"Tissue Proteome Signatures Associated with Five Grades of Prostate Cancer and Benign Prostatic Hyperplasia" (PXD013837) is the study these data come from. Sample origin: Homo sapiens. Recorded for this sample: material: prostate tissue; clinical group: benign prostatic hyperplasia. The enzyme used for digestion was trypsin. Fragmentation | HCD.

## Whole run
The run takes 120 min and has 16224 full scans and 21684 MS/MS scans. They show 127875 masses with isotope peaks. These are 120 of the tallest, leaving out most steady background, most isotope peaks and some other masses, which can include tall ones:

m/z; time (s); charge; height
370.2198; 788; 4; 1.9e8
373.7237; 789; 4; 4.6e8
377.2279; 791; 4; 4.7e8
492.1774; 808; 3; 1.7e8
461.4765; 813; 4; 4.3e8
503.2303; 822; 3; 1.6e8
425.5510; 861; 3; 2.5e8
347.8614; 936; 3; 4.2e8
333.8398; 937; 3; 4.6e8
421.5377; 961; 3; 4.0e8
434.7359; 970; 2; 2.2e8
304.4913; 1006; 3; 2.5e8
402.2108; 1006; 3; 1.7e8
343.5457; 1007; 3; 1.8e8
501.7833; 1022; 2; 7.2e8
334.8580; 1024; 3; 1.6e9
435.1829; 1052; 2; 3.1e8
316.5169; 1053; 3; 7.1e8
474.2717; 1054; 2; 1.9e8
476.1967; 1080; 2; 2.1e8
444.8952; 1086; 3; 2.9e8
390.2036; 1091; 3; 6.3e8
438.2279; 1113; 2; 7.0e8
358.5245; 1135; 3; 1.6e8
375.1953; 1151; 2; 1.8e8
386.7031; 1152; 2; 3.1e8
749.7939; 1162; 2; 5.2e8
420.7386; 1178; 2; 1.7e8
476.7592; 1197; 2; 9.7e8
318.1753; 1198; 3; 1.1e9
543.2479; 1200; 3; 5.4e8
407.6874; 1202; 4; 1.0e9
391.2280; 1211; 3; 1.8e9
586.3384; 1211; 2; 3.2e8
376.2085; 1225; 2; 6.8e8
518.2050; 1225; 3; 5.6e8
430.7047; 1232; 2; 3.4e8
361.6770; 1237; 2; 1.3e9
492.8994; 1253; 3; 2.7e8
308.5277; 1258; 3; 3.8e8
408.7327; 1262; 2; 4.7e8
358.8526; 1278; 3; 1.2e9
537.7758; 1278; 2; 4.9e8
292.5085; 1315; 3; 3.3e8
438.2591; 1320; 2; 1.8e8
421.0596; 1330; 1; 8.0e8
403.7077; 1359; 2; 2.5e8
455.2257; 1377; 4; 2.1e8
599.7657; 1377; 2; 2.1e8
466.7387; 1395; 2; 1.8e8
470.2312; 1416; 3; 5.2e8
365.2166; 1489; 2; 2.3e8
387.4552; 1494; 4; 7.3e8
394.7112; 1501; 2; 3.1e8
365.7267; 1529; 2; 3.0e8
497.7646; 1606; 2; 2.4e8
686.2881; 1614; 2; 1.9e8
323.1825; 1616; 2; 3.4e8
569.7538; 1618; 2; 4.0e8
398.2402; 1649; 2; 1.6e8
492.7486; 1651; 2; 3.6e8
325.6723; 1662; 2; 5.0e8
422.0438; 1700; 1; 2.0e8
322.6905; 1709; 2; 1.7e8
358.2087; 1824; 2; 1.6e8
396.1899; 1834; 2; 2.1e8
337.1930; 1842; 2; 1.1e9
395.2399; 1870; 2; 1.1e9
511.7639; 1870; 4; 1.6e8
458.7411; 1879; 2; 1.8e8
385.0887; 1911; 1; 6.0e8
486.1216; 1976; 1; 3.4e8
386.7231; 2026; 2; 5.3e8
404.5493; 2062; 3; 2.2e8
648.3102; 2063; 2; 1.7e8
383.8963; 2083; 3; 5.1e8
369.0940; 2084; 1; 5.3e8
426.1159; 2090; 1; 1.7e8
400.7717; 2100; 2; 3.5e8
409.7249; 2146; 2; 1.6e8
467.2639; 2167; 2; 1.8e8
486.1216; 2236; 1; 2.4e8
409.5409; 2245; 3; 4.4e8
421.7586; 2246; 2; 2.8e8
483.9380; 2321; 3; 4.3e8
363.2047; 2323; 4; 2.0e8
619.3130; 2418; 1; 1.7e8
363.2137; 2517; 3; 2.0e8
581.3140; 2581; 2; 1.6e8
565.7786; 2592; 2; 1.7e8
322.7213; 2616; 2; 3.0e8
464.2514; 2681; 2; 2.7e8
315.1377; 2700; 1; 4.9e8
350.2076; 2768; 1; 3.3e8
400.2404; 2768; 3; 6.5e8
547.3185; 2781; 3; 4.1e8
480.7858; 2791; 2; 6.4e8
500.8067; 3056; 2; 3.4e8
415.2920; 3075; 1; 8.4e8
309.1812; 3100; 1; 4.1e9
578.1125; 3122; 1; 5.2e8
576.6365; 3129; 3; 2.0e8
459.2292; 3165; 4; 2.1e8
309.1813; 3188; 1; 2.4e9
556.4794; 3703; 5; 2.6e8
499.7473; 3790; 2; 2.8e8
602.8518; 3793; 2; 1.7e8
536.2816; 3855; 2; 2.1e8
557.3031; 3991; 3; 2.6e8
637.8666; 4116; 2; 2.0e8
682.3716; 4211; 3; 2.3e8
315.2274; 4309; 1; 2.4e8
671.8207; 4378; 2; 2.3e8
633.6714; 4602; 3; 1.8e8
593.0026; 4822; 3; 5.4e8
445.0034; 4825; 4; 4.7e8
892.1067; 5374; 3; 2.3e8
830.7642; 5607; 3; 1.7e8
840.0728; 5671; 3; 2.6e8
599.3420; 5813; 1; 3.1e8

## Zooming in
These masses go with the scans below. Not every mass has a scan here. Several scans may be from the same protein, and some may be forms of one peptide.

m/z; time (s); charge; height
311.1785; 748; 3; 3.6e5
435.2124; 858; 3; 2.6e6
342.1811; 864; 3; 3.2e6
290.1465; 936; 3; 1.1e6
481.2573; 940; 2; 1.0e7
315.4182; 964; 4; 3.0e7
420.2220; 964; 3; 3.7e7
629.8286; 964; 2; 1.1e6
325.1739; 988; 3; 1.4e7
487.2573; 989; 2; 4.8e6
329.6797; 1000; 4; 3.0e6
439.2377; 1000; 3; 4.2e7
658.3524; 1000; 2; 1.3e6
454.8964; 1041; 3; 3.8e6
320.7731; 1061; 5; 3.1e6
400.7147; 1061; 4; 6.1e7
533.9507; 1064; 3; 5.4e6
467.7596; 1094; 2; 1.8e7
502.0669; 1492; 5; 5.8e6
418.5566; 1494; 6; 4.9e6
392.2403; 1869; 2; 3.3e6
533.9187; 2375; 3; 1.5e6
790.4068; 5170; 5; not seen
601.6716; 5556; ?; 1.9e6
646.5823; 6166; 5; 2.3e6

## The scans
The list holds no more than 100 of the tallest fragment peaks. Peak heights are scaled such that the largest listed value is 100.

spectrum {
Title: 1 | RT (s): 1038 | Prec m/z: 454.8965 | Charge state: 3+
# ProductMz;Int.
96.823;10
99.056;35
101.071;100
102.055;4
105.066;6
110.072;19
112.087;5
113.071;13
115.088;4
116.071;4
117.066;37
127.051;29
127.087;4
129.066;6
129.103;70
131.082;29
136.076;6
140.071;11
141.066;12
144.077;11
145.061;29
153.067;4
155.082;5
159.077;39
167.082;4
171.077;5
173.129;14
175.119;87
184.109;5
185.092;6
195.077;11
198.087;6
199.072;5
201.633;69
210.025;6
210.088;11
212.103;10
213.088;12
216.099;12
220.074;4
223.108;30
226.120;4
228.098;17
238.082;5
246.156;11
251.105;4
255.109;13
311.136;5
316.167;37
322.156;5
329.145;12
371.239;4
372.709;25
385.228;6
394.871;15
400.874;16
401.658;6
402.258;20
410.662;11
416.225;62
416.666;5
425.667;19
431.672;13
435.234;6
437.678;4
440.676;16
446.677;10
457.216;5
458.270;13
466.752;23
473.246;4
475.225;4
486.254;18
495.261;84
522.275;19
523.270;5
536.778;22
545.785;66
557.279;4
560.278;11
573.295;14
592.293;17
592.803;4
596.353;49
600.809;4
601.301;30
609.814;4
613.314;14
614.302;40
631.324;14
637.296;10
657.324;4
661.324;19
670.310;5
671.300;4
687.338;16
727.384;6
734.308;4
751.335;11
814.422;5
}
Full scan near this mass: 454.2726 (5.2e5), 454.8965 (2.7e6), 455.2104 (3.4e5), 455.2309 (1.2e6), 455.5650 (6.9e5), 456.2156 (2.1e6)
ID: GSQTGTSIGGDARR
Match probability: 0.99
Marked peaks: 101.07 -> Q immonium; 112.09 -> R-NH3 immonium; 117.07 -> a2; 127.05 -> b2-H2O; 131.08 -> TG-CO internal; 141.07 -> TG-H2O internal; 145.06 -> b2; 159.08 -> TG internal; 175.12 -> y1; 198.09 -> SQ-H2O internal; 201.63 -> y3^2+; 216.10 -> SQ internal; 255.11 -> b3-H2O; 316.17 -> y6^2+; 372.71 -> y7^2+; 385.23 -> y3-NH3; 402.26 -> y3; 416.23 -> y8^2+; 466.75 -> y9^2+; 486.25 -> y10-H2O^2+; 495.26 -> y10^2+; 536.78 -> y11-H2O^2+; 545.79 -> y11^2+; 557.28 -> y5-NH3; 600.81 -> y12-H2O^2+; 601.30 -> y12-NH3^2+; 609.81 -> y12^2+; 613.31 -> y6-H2O; 614.30 -> y6-NH3; 631.32 -> y6; 727.38 -> y7-NH3; 814.42 -> y8-NH3

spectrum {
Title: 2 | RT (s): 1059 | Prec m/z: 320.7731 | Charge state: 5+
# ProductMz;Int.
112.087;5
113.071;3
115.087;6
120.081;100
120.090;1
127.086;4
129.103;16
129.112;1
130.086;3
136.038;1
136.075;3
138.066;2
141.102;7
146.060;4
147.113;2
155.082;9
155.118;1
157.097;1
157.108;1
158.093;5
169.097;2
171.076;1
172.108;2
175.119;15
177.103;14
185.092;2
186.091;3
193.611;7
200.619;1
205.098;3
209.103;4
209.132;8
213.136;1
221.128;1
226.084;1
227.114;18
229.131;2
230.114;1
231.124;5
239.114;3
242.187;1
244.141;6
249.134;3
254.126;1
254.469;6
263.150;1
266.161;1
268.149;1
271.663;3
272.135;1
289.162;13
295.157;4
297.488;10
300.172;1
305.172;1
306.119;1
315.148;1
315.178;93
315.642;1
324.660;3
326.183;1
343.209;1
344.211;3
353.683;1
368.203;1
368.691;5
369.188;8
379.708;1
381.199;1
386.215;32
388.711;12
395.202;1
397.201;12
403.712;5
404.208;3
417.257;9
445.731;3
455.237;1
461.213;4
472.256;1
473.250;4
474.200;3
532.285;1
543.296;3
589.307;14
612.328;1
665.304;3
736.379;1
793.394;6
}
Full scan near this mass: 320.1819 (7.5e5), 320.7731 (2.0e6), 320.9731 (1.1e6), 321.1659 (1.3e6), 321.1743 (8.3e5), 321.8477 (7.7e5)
ID: LKHTENTFSRPGGR
Match probability: 0.99
Marked peaks: 112.09 -> R-NH3 immonium; 120.08 -> F immonium; 127.09 -> b3^3+; 129.11 -> R immonium; 155.08 -> PG internal; 157.11 -> y1-H2O; 158.09 -> y1-NH3; 175.12 -> y1; 193.61 -> y4^2+; 239.11 -> HT internal; 242.19 -> b2; 244.14 -> SR internal; 263.15 -> y5-NH3^2+; 266.16 -> KH internal; 271.66 -> y5^2+; 272.14 -> y3-NH3; 289.16 -> y3; 305.17 -> b5^2+; 315.18 -> y6^2+; 353.68 -> b6-NH3^2+; 368.20 -> y4-H2O; 369.19 -> y4-NH3; 379.71 -> y7-H2O^2+; 386.22 -> y4; 388.71 -> y7^2+; 403.71 -> b7-H2O^2+; 404.21 -> b7-NH3^2+; 612.33 -> y6-NH3

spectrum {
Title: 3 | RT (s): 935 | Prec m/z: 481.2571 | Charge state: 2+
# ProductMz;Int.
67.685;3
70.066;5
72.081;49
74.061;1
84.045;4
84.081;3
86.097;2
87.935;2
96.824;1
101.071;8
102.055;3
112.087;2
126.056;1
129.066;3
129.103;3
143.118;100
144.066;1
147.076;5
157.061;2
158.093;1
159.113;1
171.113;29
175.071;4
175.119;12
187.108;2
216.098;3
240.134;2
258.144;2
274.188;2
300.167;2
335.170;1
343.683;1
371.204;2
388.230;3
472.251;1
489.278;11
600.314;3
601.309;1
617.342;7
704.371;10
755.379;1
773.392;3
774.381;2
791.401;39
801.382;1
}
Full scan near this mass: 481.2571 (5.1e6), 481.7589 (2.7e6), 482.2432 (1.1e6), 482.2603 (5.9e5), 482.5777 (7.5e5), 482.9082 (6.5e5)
ID: AVSSQTNVR
Match probability: 0.99
Marked peaks: 72.08 -> V immonium; 74.06 -> T immonium; 84.05 -> Q-NH3 immonium; 101.07 -> Q immonium; 112.09 -> R-NH3 immonium; 143.12 -> a2; 147.08 -> SS-CO internal; 157.06 -> SS-H2O internal; 158.09 -> y1-NH3; 159.11 -> VS-CO internal; 171.11 -> b2; 175.07 -> SS internal; 175.12 -> y1; 187.11 -> VS internal; 216.10 -> SQ internal; 240.13 -> b3-H2O; 258.14 -> b3; 274.19 -> y2; 300.17 -> y5-H2O^2+; 343.68 -> y6-H2O^2+; 371.20 -> y3-NH3; 388.23 -> y3; 472.25 -> prec-H2O^2+; 489.28 -> y4; 600.31 -> y5-NH3; 617.34 -> y5; 704.37 -> y6; 773.39 -> y7-H2O; 774.38 -> y7-NH3; 791.40 -> y7

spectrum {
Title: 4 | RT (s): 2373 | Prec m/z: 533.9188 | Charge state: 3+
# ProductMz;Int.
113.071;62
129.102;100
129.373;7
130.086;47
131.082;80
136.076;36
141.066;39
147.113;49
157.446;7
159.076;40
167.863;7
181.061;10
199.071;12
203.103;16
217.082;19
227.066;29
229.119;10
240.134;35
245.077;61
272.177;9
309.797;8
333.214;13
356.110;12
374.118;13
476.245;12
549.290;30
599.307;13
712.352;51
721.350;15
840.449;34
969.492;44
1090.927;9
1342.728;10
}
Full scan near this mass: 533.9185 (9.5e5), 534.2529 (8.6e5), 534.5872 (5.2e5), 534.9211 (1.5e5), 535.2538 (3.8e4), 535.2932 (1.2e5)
ID: GTEDEVEKYSESVK
Match probability: 0.99
Marked peaks: 129.10 -> y1-H2O; 130.09 -> y1-NH3; 131.08 -> a2; 136.08 -> Y immonium; 141.07 -> b2-H2O; 147.11 -> y1; 159.08 -> b2; 199.07 -> SE-H2O internal; 217.08 -> SE internal; 227.07 -> ED-H2O internal; 229.12 -> EV internal; 245.08 -> ED internal; 333.21 -> y3; 356.11 -> EDE-H2O internal; 374.12 -> EDE internal; 476.25 -> y8-H2O^2+; 549.29 -> y5; 599.31 -> y10^2+; 712.35 -> y6; 721.35 -> y12^2+; 840.45 -> y7; 969.49 -> y8

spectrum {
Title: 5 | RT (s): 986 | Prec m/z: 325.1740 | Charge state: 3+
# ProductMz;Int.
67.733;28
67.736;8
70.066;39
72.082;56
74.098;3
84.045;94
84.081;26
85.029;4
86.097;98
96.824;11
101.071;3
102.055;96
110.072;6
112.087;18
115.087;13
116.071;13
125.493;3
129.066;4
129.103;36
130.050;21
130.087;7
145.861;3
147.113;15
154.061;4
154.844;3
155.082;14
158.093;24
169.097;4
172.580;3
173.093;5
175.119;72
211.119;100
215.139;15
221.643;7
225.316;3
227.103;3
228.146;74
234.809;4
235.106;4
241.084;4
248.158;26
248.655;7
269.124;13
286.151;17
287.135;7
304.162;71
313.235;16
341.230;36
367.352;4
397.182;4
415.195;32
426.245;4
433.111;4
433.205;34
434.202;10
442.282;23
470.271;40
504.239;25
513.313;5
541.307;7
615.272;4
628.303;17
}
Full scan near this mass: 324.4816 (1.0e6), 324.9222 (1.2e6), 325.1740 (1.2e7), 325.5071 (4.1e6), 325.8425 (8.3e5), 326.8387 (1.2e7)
ID: ARLEAEER
Match probability: 0.99
Marked peaks: 84.05 -> E-H2O immonium; 86.10 -> L/I immonium; 102.06 -> E immonium; 112.09 -> R-NH3 immonium; 158.09 -> y1-NH3; 175.12 -> y1; 211.12 -> b2-NH3; 228.15 -> b2; 286.15 -> y2-H2O; 287.14 -> y2-NH3; 304.16 -> y2; 313.24 -> a3; 341.23 -> b3; 415.20 -> y3-H2O; 433.21 -> y3; 470.27 -> b4; 504.24 -> y4; 513.31 -> a5; 541.31 -> b5; 615.27 -> y5-H2O

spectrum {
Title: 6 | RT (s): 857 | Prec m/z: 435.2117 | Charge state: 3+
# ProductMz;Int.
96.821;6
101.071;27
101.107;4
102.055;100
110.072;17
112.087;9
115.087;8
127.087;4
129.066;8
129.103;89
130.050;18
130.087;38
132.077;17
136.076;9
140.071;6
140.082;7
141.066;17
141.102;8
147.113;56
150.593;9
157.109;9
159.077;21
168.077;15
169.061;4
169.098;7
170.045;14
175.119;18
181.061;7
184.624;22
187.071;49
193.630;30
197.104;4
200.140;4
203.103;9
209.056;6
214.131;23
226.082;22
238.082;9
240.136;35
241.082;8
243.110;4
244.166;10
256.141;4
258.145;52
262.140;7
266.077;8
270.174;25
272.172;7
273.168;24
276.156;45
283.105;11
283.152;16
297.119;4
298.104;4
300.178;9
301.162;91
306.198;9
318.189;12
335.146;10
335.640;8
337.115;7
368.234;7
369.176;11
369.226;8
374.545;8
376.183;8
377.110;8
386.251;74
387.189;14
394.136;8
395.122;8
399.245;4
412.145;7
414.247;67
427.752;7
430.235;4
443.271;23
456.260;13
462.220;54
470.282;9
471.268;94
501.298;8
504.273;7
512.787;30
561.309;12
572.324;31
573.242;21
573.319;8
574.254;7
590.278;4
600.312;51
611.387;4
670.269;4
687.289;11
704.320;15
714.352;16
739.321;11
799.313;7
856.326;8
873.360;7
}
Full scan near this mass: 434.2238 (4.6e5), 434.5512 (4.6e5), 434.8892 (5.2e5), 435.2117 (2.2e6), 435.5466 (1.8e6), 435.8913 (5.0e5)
ID: RGSIGENQGEEK
Match probability: 0.99
Marked peaks: 101.07 -> Q immonium; 101.11 -> K immonium; 102.06 -> E immonium; 112.09 -> R-NH3 immonium; 129.10 -> y1-H2O; 130.09 -> y1-NH3; 147.11 -> y1; 197.10 -> b2-NH3; 203.10 -> y3^2+; 214.13 -> b2; 258.15 -> y2-H2O; 273.17 -> a3; 276.16 -> y2; 283.15 -> b3-H2O; 301.16 -> b3; 386.25 -> a4; 387.19 -> y3-H2O; 414.25 -> b4; 443.27 -> a5; 462.22 -> y4; 471.27 -> b5; 590.28 -> y5; 600.31 -> b6; 687.29 -> y6-NH3; 704.32 -> y6; 714.35 -> b7; 873.36 -> y8-NH3

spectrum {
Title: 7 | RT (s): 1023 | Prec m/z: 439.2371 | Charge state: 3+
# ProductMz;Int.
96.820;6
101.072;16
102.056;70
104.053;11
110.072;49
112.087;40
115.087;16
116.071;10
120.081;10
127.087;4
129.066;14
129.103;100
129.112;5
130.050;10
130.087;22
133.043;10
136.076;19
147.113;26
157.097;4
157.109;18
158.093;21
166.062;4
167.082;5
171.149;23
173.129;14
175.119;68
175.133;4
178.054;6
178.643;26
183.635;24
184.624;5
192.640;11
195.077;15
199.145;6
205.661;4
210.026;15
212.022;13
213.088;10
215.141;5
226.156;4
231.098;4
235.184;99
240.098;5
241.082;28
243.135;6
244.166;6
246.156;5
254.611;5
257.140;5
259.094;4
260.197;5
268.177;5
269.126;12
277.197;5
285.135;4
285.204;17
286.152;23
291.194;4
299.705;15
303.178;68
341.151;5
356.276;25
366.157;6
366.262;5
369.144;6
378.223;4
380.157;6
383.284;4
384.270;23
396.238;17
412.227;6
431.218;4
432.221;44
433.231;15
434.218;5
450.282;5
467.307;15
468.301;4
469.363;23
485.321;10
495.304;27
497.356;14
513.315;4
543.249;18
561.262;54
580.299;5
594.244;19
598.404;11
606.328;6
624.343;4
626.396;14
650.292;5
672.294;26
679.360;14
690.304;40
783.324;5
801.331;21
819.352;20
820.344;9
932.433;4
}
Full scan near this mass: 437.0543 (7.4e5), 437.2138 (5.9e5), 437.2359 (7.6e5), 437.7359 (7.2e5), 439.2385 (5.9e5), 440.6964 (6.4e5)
ID: RKVLEEEEQR
Match probability: 0.99
Marked peaks: 101.07 -> Q immonium; 102.06 -> E immonium; 112.09 -> R-NH3 immonium; 129.11 -> a1; 157.11 -> y1-H2O; 158.09 -> y1-NH3; 175.12 -> y1; 183.64 -> b3-H2O^2+; 192.64 -> b3^2+; 268.18 -> b2-NH3; 285.20 -> b2; 286.15 -> y2-NH3; 303.18 -> y2; 356.28 -> a3; 366.26 -> b3-H2O; 378.22 -> b6^2+; 384.27 -> b3; 432.22 -> y3; 433.23 -> prec-H2O^3+; 469.36 -> a4; 497.36 -> b4; 543.25 -> y4-H2O; 561.26 -> y4; 580.30 -> y9^2+; 598.40 -> a5; 626.40 -> b5; 672.29 -> y5-H2O; 690.30 -> y5; 801.33 -> y6-H2O; 819.35 -> y6; 932.43 -> y7

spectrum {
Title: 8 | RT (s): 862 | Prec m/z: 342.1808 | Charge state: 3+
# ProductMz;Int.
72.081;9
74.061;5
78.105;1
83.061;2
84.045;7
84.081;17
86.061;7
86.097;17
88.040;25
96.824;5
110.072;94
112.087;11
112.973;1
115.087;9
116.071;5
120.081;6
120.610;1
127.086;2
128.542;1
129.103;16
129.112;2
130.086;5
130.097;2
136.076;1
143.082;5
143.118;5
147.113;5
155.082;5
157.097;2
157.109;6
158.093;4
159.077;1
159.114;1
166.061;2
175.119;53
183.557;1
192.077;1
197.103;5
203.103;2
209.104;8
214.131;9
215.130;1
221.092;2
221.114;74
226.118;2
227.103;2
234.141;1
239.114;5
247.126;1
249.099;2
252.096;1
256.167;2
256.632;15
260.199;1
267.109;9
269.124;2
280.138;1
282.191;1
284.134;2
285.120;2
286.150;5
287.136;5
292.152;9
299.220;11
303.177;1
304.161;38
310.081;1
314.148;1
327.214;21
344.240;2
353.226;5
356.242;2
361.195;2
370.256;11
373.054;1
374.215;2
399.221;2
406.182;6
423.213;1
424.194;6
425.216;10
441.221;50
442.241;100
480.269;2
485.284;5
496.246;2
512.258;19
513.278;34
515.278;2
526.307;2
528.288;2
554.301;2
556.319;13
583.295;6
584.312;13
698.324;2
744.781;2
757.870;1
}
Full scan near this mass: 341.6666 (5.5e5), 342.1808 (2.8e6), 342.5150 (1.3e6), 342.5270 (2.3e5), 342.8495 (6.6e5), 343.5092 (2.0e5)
ID: RGLDAAHER
Match probability: 0.99
Marked peaks: 84.05 -> E-H2O immonium; 86.10 -> L/I immonium; 88.04 -> D immonium; 110.07 -> H immonium; 112.09 -> R-NH3 immonium; 115.09 -> AA-CO internal; 129.11 -> a1; 143.08 -> AA internal; 157.11 -> y1-H2O; 158.09 -> y1-NH3; 175.12 -> y1; 197.10 -> b2-NH3; 209.10 -> AH internal; 214.13 -> b2; 221.11 -> y3^2+; 239.11 -> HE-CO internal; 249.10 -> HE-H2O internal; 256.63 -> y4^2+; 267.11 -> HE internal; 280.14 -> AAH internal; 286.15 -> y2-H2O; 287.14 -> y2-NH3; 292.15 -> y5^2+; 299.22 -> a3; 304.16 -> y2; 327.21 -> b3; 361.20 -> b7^2+; 423.21 -> y3-H2O; 424.19 -> y3-NH3; 425.22 -> b4-NH3; 441.22 -> y3; 442.24 -> b4; 485.28 -> a5; 512.26 -> y4; 513.28 -> b5; 556.32 -> a6; 583.30 -> y5; 584.31 -> b6; 698.32 -> y6

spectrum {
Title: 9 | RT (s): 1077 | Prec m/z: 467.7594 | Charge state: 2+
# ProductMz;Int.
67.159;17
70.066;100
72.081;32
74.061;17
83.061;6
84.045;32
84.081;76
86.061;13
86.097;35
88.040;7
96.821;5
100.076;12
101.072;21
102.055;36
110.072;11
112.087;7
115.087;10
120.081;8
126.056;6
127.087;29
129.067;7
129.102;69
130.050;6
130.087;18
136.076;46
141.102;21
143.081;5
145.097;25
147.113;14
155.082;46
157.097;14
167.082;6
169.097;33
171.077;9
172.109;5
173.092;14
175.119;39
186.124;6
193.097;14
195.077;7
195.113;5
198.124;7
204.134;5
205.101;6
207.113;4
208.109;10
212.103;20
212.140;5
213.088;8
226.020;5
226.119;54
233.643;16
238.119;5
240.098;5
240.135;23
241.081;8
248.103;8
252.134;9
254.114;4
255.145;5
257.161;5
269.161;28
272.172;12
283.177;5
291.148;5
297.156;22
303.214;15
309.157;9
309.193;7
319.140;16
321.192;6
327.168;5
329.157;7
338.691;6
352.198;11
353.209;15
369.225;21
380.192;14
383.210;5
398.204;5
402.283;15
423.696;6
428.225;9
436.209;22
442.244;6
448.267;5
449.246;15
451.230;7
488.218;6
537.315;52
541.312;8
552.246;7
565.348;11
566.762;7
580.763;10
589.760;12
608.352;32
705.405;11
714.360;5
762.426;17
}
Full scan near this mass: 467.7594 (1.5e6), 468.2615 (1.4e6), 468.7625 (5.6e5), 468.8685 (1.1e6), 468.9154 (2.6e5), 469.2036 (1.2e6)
ID: ATGPAAPPPR
Match probability: 0.99
Marked peaks: 70.07 -> P immonium; 74.06 -> T immonium; 112.09 -> R-NH3 immonium; 145.10 -> a2; 155.08 -> b2-H2O; 173.09 -> b2; 175.12 -> y1; 212.10 -> b3-H2O; 226.12 -> GPA internal; 240.14 -> PAA internal; 255.15 -> y2-NH3; 269.16 -> y5^2+; 272.17 -> y2; 297.16 -> GPAA internal; 309.16 -> b4-H2O; 327.17 -> b4; 352.20 -> y3-NH3; 353.21 -> y7^2+; 369.23 -> y3; 380.19 -> b5-H2O; 398.20 -> b5; 448.27 -> y4-H2O; 451.23 -> b6-H2O; 537.32 -> y5; 608.35 -> y6; 705.41 -> y7; 762.43 -> y8

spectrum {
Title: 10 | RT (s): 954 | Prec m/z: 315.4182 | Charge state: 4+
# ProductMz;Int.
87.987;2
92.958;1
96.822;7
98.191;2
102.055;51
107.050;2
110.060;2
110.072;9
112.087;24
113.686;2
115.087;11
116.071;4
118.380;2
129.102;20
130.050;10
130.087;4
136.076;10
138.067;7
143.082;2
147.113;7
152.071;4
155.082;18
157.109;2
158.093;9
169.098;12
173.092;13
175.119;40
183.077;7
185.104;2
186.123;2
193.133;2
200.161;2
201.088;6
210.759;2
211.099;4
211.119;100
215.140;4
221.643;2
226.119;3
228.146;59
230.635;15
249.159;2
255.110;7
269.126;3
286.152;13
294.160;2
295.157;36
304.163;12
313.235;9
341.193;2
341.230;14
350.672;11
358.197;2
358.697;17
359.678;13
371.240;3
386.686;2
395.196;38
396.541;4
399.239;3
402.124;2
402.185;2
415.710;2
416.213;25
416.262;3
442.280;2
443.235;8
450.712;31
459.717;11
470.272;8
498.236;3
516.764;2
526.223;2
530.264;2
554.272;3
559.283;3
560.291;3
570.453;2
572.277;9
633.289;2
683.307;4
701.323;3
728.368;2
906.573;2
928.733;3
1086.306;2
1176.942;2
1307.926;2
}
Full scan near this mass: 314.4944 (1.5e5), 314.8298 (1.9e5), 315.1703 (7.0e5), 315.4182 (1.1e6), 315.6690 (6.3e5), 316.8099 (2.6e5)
Against scan 5, this peptide measures about 285.14 Da heavier. Shared peaks include that scan's b2, b3, b4, y1 and y2.
ID: ARLEAEERER
Match probability: 0.99
Marked peaks: 102.06 -> E immonium; 112.09 -> R-NH3 immonium; 157.11 -> y1-H2O; 158.09 -> y1-NH3; 173.09 -> EA-CO internal; 175.12 -> y1; 183.08 -> EA-H2O internal; 201.09 -> EA internal; 211.12 -> b2-NH3; 228.15 -> b2; 230.64 -> y3^2+; 286.15 -> y2-H2O; 295.16 -> y4^2+; 304.16 -> y2; 313.24 -> a3; 341.23 -> b3; 350.67 -> y5-H2O^2+; 359.68 -> y5^2+; 386.69 -> y6-NH3^2+; 395.20 -> y6^2+; 396.54 -> y9^3+; 442.28 -> a4; 443.24 -> y3-NH3; 450.71 -> y7-H2O^2+; 459.72 -> y7^2+; 470.27 -> b4; 572.28 -> y4-NH3; 701.32 -> y5-NH3

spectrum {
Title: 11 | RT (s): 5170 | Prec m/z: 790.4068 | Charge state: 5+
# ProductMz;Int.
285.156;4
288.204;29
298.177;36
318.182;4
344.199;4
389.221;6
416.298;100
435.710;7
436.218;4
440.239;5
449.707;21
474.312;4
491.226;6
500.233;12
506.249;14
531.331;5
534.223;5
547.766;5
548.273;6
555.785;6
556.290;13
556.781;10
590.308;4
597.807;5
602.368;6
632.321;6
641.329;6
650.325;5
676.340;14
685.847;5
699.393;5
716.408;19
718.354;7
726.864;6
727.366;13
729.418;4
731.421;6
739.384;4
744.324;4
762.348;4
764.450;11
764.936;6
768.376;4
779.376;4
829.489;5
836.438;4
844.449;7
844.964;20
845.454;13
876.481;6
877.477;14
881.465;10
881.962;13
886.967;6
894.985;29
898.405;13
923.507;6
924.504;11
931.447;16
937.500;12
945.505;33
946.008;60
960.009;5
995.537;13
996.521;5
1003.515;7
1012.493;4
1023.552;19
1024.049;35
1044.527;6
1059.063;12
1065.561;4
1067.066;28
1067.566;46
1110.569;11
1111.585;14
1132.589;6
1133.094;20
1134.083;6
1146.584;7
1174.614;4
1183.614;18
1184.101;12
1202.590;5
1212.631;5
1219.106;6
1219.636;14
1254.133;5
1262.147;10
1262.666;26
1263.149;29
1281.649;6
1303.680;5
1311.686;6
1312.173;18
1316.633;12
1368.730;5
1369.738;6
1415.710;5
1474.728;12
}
ID: LTTPTYGDLNHLVSATMSGVTTC(cam)LRFPGQLNADLRK
Match probability: 0.90
Marked peaks: 298.18 -> b3-H2O; 416.30 -> y3; 531.33 -> y4; 534.22 -> PTYGD internal; 602.37 -> y5; 699.39 -> y12-NH3^2+; 716.41 -> y6; 764.45 -> y13^2+; 829.49 -> y7; 844.45 -> y14^2+; 894.99 -> y15^2+; 945.51 -> y16^2+; 946.01 -> y16^2+ isotope; 1023.55 -> y18^2+; 1024.05 -> y18^2+ isotope; 1067.07 -> y19^2+; 1067.57 -> y19^2+ isotope; 1132.59 -> y20^2+; 1174.61 -> y21-NH3^2+; 1262.15 -> y23^2+; 1311.69 -> y24^2+

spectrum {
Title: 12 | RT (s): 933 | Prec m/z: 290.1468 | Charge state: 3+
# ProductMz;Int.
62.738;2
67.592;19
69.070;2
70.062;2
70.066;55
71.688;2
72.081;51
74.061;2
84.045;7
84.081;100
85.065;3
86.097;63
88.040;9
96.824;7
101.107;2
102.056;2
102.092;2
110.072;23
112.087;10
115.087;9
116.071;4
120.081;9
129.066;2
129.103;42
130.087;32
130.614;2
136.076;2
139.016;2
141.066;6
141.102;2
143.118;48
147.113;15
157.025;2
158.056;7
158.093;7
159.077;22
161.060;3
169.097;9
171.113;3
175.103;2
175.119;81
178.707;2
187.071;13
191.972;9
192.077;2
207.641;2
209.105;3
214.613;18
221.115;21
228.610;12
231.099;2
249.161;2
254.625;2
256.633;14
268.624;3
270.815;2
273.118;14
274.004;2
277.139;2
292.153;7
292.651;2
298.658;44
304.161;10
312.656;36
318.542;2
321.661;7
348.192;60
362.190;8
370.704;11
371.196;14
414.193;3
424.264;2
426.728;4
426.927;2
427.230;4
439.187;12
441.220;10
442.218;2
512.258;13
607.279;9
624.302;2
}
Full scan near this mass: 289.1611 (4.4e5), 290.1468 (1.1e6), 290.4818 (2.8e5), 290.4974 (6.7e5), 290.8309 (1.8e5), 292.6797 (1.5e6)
Relative to scan 8, the neutral mass is about 156.10 Da lighter. The peaks in common include scan 8's y1, y2, y3, y3^2+, y4, y4^2+ and y5^2+. Moved by the same mass: scan 8's b3 to 171.11 (b2 here).
ID: GLDAAHER
Match probability: 0.99
Marked peaks: 84.05 -> E-H2O immonium; 86.10 -> L/I immonium; 88.04 -> D immonium; 102.06 -> E immonium; 110.07 -> H immonium; 112.09 -> R-NH3 immonium; 143.12 -> a2; 158.09 -> y1-NH3; 171.11 -> b2; 175.12 -> y1; 221.12 -> y3^2+; 256.63 -> y4^2+; 292.15 -> y5^2+; 304.16 -> y2; 371.20 -> LDAA internal; 441.22 -> y3; 512.26 -> y4

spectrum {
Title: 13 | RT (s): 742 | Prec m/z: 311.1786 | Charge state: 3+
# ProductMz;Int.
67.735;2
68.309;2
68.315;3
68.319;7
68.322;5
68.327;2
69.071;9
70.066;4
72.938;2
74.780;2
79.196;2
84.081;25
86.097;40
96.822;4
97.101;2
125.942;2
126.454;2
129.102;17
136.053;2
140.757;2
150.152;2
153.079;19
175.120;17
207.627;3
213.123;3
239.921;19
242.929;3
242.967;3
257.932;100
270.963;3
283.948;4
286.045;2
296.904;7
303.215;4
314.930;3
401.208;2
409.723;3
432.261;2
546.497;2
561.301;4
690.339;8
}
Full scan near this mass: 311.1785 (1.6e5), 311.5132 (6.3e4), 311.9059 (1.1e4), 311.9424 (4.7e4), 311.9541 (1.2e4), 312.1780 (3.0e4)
ID: IKEEEKR
Match probability: 0.98
Marked peaks: 84.08 -> K-NH3 immonium; 86.10 -> L/I immonium; 175.12 -> y1; 207.63 -> y3-H2O^2+; 303.22 -> y2; 401.21 -> y6-NH3^2+; 409.72 -> y6^2+; 432.26 -> y3; 561.30 -> y4; 690.34 -> y5

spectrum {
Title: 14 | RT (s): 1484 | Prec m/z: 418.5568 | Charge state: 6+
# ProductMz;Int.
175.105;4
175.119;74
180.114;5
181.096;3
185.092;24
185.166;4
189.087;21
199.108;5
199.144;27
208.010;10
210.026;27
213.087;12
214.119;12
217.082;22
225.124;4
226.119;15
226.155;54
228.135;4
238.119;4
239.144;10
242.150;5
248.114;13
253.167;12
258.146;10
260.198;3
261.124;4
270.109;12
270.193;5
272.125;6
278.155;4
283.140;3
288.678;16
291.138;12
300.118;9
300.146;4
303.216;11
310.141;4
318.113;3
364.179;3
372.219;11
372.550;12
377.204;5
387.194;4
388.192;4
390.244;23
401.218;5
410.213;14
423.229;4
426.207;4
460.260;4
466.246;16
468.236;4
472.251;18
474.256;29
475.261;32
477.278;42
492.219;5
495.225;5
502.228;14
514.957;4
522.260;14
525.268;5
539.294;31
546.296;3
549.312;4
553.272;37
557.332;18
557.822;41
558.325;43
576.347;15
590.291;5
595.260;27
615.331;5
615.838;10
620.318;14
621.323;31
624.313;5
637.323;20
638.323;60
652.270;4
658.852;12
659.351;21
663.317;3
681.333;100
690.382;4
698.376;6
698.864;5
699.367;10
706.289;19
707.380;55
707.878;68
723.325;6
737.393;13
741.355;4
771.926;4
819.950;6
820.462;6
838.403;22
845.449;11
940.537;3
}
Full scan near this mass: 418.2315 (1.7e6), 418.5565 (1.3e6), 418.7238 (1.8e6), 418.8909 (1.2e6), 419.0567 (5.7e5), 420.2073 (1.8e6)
ID: TPDGNKSPAPKPSDLRPGDVSSKR
Match probability: 0.99
Marked peaks: 175.12 -> y1; 181.10 -> b2-H2O; 199.11 -> b2; 239.14 -> y4^2+; 270.11 -> PDG internal; 272.13 -> GDV internal; 288.68 -> y5^2+; 300.12 -> PSD internal; 303.22 -> y2; 372.22 -> y10^3+; 372.55 -> y10^3+ isotope; 390.24 -> y3; 423.23 -> y8^2+; 426.21 -> RPGD internal; 472.25 -> SDLR internal; 477.28 -> y4; 525.27 -> PKPSD internal; 549.31 -> y10-NH3^2+; 557.82 -> y10^2+; 558.33 -> y10^2+ isotope; 576.35 -> y5; 615.33 -> y11^2+; 658.85 -> y12^2+; 698.38 -> y13-H2O^2+; 698.86 -> y13-NH3^2+; 707.38 -> y13^2+; 707.88 -> y13^2+ isotope; 819.95 -> y15^2+; 845.45 -> y8

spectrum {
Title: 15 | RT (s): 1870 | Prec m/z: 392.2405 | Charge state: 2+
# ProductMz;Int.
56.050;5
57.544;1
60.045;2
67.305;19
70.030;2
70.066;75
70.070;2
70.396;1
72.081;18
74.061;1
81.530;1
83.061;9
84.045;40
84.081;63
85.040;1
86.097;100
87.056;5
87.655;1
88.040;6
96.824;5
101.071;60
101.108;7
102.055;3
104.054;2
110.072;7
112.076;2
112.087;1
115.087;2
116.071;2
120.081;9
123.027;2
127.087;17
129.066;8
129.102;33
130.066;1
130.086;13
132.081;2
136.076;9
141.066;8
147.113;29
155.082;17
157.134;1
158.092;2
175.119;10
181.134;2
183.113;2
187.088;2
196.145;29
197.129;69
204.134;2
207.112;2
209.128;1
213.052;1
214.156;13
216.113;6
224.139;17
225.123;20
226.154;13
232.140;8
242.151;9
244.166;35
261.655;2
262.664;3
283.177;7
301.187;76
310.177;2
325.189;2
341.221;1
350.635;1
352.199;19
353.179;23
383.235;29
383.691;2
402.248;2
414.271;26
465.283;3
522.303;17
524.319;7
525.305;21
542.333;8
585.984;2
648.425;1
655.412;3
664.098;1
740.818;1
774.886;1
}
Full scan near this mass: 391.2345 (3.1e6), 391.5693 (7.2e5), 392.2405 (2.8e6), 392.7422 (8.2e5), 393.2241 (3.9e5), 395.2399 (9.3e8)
ID: QLQLGPK
Match probability: 0.99
Marked peaks: 70.07 -> P immonium; 84.05 -> Q-NH3 immonium; 84.08 -> K-NH3 immonium; 86.10 -> L/I immonium; 101.07 -> a1; 101.11 -> K immonium; 127.09 -> GP-CO internal; 129.10 -> y1-H2O; 130.09 -> y1-NH3; 147.11 -> y1; 155.08 -> GP internal; 214.16 -> a2; 224.14 -> b2-H2O; 225.12 -> b2-NH3; 226.15 -> y2-H2O; 242.15 -> b2; 244.17 -> y2; 283.18 -> y3-H2O; 301.19 -> y3; 352.20 -> b3-H2O; 353.18 -> b3-NH3; 383.24 -> prec-H2O^2+; 414.27 -> y4; 465.28 -> b4-H2O; 522.30 -> b5-H2O; 525.31 -> y5-NH3; 542.33 -> y5; 655.41 -> y6

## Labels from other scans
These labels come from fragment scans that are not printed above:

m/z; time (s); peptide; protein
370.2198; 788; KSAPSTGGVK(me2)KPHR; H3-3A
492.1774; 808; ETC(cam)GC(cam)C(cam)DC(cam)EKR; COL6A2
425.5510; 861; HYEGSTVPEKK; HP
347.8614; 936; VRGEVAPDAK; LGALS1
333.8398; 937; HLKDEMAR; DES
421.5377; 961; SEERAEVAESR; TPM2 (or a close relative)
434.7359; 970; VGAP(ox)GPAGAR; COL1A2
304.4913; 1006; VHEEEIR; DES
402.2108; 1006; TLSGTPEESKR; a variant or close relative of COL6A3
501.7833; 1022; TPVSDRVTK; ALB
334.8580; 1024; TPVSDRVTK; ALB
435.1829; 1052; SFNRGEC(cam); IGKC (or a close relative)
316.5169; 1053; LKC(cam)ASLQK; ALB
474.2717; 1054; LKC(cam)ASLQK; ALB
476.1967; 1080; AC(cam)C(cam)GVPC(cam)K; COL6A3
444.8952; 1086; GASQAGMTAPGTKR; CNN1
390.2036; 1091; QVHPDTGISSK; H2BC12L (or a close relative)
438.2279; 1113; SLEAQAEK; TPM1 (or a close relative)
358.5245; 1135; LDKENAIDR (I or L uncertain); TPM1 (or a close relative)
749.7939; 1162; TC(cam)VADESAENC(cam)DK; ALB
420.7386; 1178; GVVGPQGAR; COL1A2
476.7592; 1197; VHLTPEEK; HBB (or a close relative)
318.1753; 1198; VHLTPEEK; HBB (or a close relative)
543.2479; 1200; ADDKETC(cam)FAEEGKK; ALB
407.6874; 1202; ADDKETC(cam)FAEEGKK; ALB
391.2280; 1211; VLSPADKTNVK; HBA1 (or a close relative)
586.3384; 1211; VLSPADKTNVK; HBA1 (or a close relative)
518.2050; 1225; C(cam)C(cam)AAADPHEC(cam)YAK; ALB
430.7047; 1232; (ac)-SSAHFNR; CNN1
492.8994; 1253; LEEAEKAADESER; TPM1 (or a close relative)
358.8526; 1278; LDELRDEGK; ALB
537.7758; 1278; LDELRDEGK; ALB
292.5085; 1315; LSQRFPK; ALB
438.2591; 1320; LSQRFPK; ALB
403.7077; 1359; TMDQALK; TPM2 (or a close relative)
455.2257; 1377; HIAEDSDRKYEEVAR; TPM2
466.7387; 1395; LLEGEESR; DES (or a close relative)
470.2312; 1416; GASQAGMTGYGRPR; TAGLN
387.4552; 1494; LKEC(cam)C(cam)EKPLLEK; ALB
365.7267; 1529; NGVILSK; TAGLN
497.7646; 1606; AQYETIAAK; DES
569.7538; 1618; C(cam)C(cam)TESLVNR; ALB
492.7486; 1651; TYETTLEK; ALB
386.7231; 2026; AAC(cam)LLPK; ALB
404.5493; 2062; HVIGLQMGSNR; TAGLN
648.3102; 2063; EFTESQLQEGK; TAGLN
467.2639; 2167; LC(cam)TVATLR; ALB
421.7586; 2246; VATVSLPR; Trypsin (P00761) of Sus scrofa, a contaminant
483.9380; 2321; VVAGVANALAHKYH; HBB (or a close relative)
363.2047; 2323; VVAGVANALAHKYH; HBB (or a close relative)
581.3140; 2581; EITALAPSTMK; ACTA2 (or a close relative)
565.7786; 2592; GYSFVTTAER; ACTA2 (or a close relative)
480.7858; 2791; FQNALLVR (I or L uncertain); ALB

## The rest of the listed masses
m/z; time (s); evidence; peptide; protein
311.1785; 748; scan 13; IKEEEKR; CALD1 (or a close relative)
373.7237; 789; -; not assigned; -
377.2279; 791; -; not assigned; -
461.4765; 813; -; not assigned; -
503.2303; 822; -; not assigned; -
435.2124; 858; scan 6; RGSIGENQGEEK; a variant or close relative of CALD1
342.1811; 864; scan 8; RGLDAAHER; SYNM
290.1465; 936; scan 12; GLDAAHER; SYNM
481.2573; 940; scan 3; AVSSQTNVR; SYNM
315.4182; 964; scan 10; ARLEAEERER; CALD1
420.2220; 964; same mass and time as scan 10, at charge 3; ARLEAEERER; CALD1
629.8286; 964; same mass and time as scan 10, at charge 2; ARLEAEERER; CALD1
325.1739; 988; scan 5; ARLEAEER; CALD1 (or a close relative)
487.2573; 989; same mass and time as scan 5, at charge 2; ARLEAEER; CALD1 (or a close relative)
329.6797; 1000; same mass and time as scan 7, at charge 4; RKVLEEEEQR; CALD1
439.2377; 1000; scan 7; RKVLEEEEQR; CALD1
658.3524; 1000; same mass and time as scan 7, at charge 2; RKVLEEEEQR; CALD1
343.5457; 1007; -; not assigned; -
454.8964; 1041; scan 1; GSQTGTSIGGDARR; SYNM
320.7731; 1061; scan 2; LKHTENTFSRPGGR; CALD1
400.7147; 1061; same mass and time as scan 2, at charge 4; LKHTENTFSRPGGR; CALD1
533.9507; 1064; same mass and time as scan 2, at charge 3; LKHTENTFSRPGGR; CALD1
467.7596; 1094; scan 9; ATGPAAPPPR; SYNM
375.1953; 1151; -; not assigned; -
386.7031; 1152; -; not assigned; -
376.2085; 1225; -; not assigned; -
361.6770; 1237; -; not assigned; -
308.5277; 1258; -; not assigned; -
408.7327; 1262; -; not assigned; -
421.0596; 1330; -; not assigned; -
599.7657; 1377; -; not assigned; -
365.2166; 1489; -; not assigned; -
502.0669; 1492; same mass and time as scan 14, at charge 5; TPDGNKSPAPKPSDLRPGDVSSKR; CALD1
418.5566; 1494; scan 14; TPDGNKSPAPKPSDLRPGDVSSKR; CALD1
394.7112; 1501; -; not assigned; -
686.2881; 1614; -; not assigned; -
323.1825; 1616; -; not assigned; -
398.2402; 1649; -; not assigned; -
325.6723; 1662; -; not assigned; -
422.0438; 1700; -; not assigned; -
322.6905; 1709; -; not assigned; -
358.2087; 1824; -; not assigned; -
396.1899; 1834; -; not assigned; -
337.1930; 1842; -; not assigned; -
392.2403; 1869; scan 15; QLQLGPK; SYNM
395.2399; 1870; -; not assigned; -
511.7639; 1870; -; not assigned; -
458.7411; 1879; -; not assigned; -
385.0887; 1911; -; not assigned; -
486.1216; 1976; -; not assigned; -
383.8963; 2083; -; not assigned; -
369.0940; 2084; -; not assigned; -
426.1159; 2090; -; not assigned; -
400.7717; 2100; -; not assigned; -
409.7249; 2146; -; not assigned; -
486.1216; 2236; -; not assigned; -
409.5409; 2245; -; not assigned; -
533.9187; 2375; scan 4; GTEDEVEKYSESVK; TPM2
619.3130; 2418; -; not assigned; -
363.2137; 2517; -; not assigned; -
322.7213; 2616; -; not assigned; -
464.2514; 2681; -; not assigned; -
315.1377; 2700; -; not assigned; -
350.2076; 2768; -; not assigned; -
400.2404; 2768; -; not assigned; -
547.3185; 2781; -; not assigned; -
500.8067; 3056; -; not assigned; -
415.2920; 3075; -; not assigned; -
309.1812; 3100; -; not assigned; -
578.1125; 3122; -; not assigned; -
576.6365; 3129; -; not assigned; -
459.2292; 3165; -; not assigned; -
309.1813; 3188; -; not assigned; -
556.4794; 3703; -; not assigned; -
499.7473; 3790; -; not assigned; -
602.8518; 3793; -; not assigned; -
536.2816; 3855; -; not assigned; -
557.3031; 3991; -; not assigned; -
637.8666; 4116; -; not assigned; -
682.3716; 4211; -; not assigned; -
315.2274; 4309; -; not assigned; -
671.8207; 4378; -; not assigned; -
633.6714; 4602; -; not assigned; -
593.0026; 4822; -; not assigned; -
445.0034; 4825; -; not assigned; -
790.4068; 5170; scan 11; LTTPTYGDLNHLVSATMSGVTTC(cam)LRFPGQLNADLRK; TUBB4B (or a close relative)
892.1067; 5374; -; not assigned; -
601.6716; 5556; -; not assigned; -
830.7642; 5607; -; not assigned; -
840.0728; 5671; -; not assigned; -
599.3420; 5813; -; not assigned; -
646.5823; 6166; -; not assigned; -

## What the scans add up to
- Scans 1, 3, 8, 9, 12 and 15: 6 peptides of Synemin (SYNM, O15061). These scans cover residues 142-150, 170-179, 383-396, 418-426 and 1264-1270 of its 1565 residues.
- Scans 2, 5, 6, 7, 10, 13 and 14: 7 peptides of Caldesmon (CALD1, Q05682) or of its close relatives.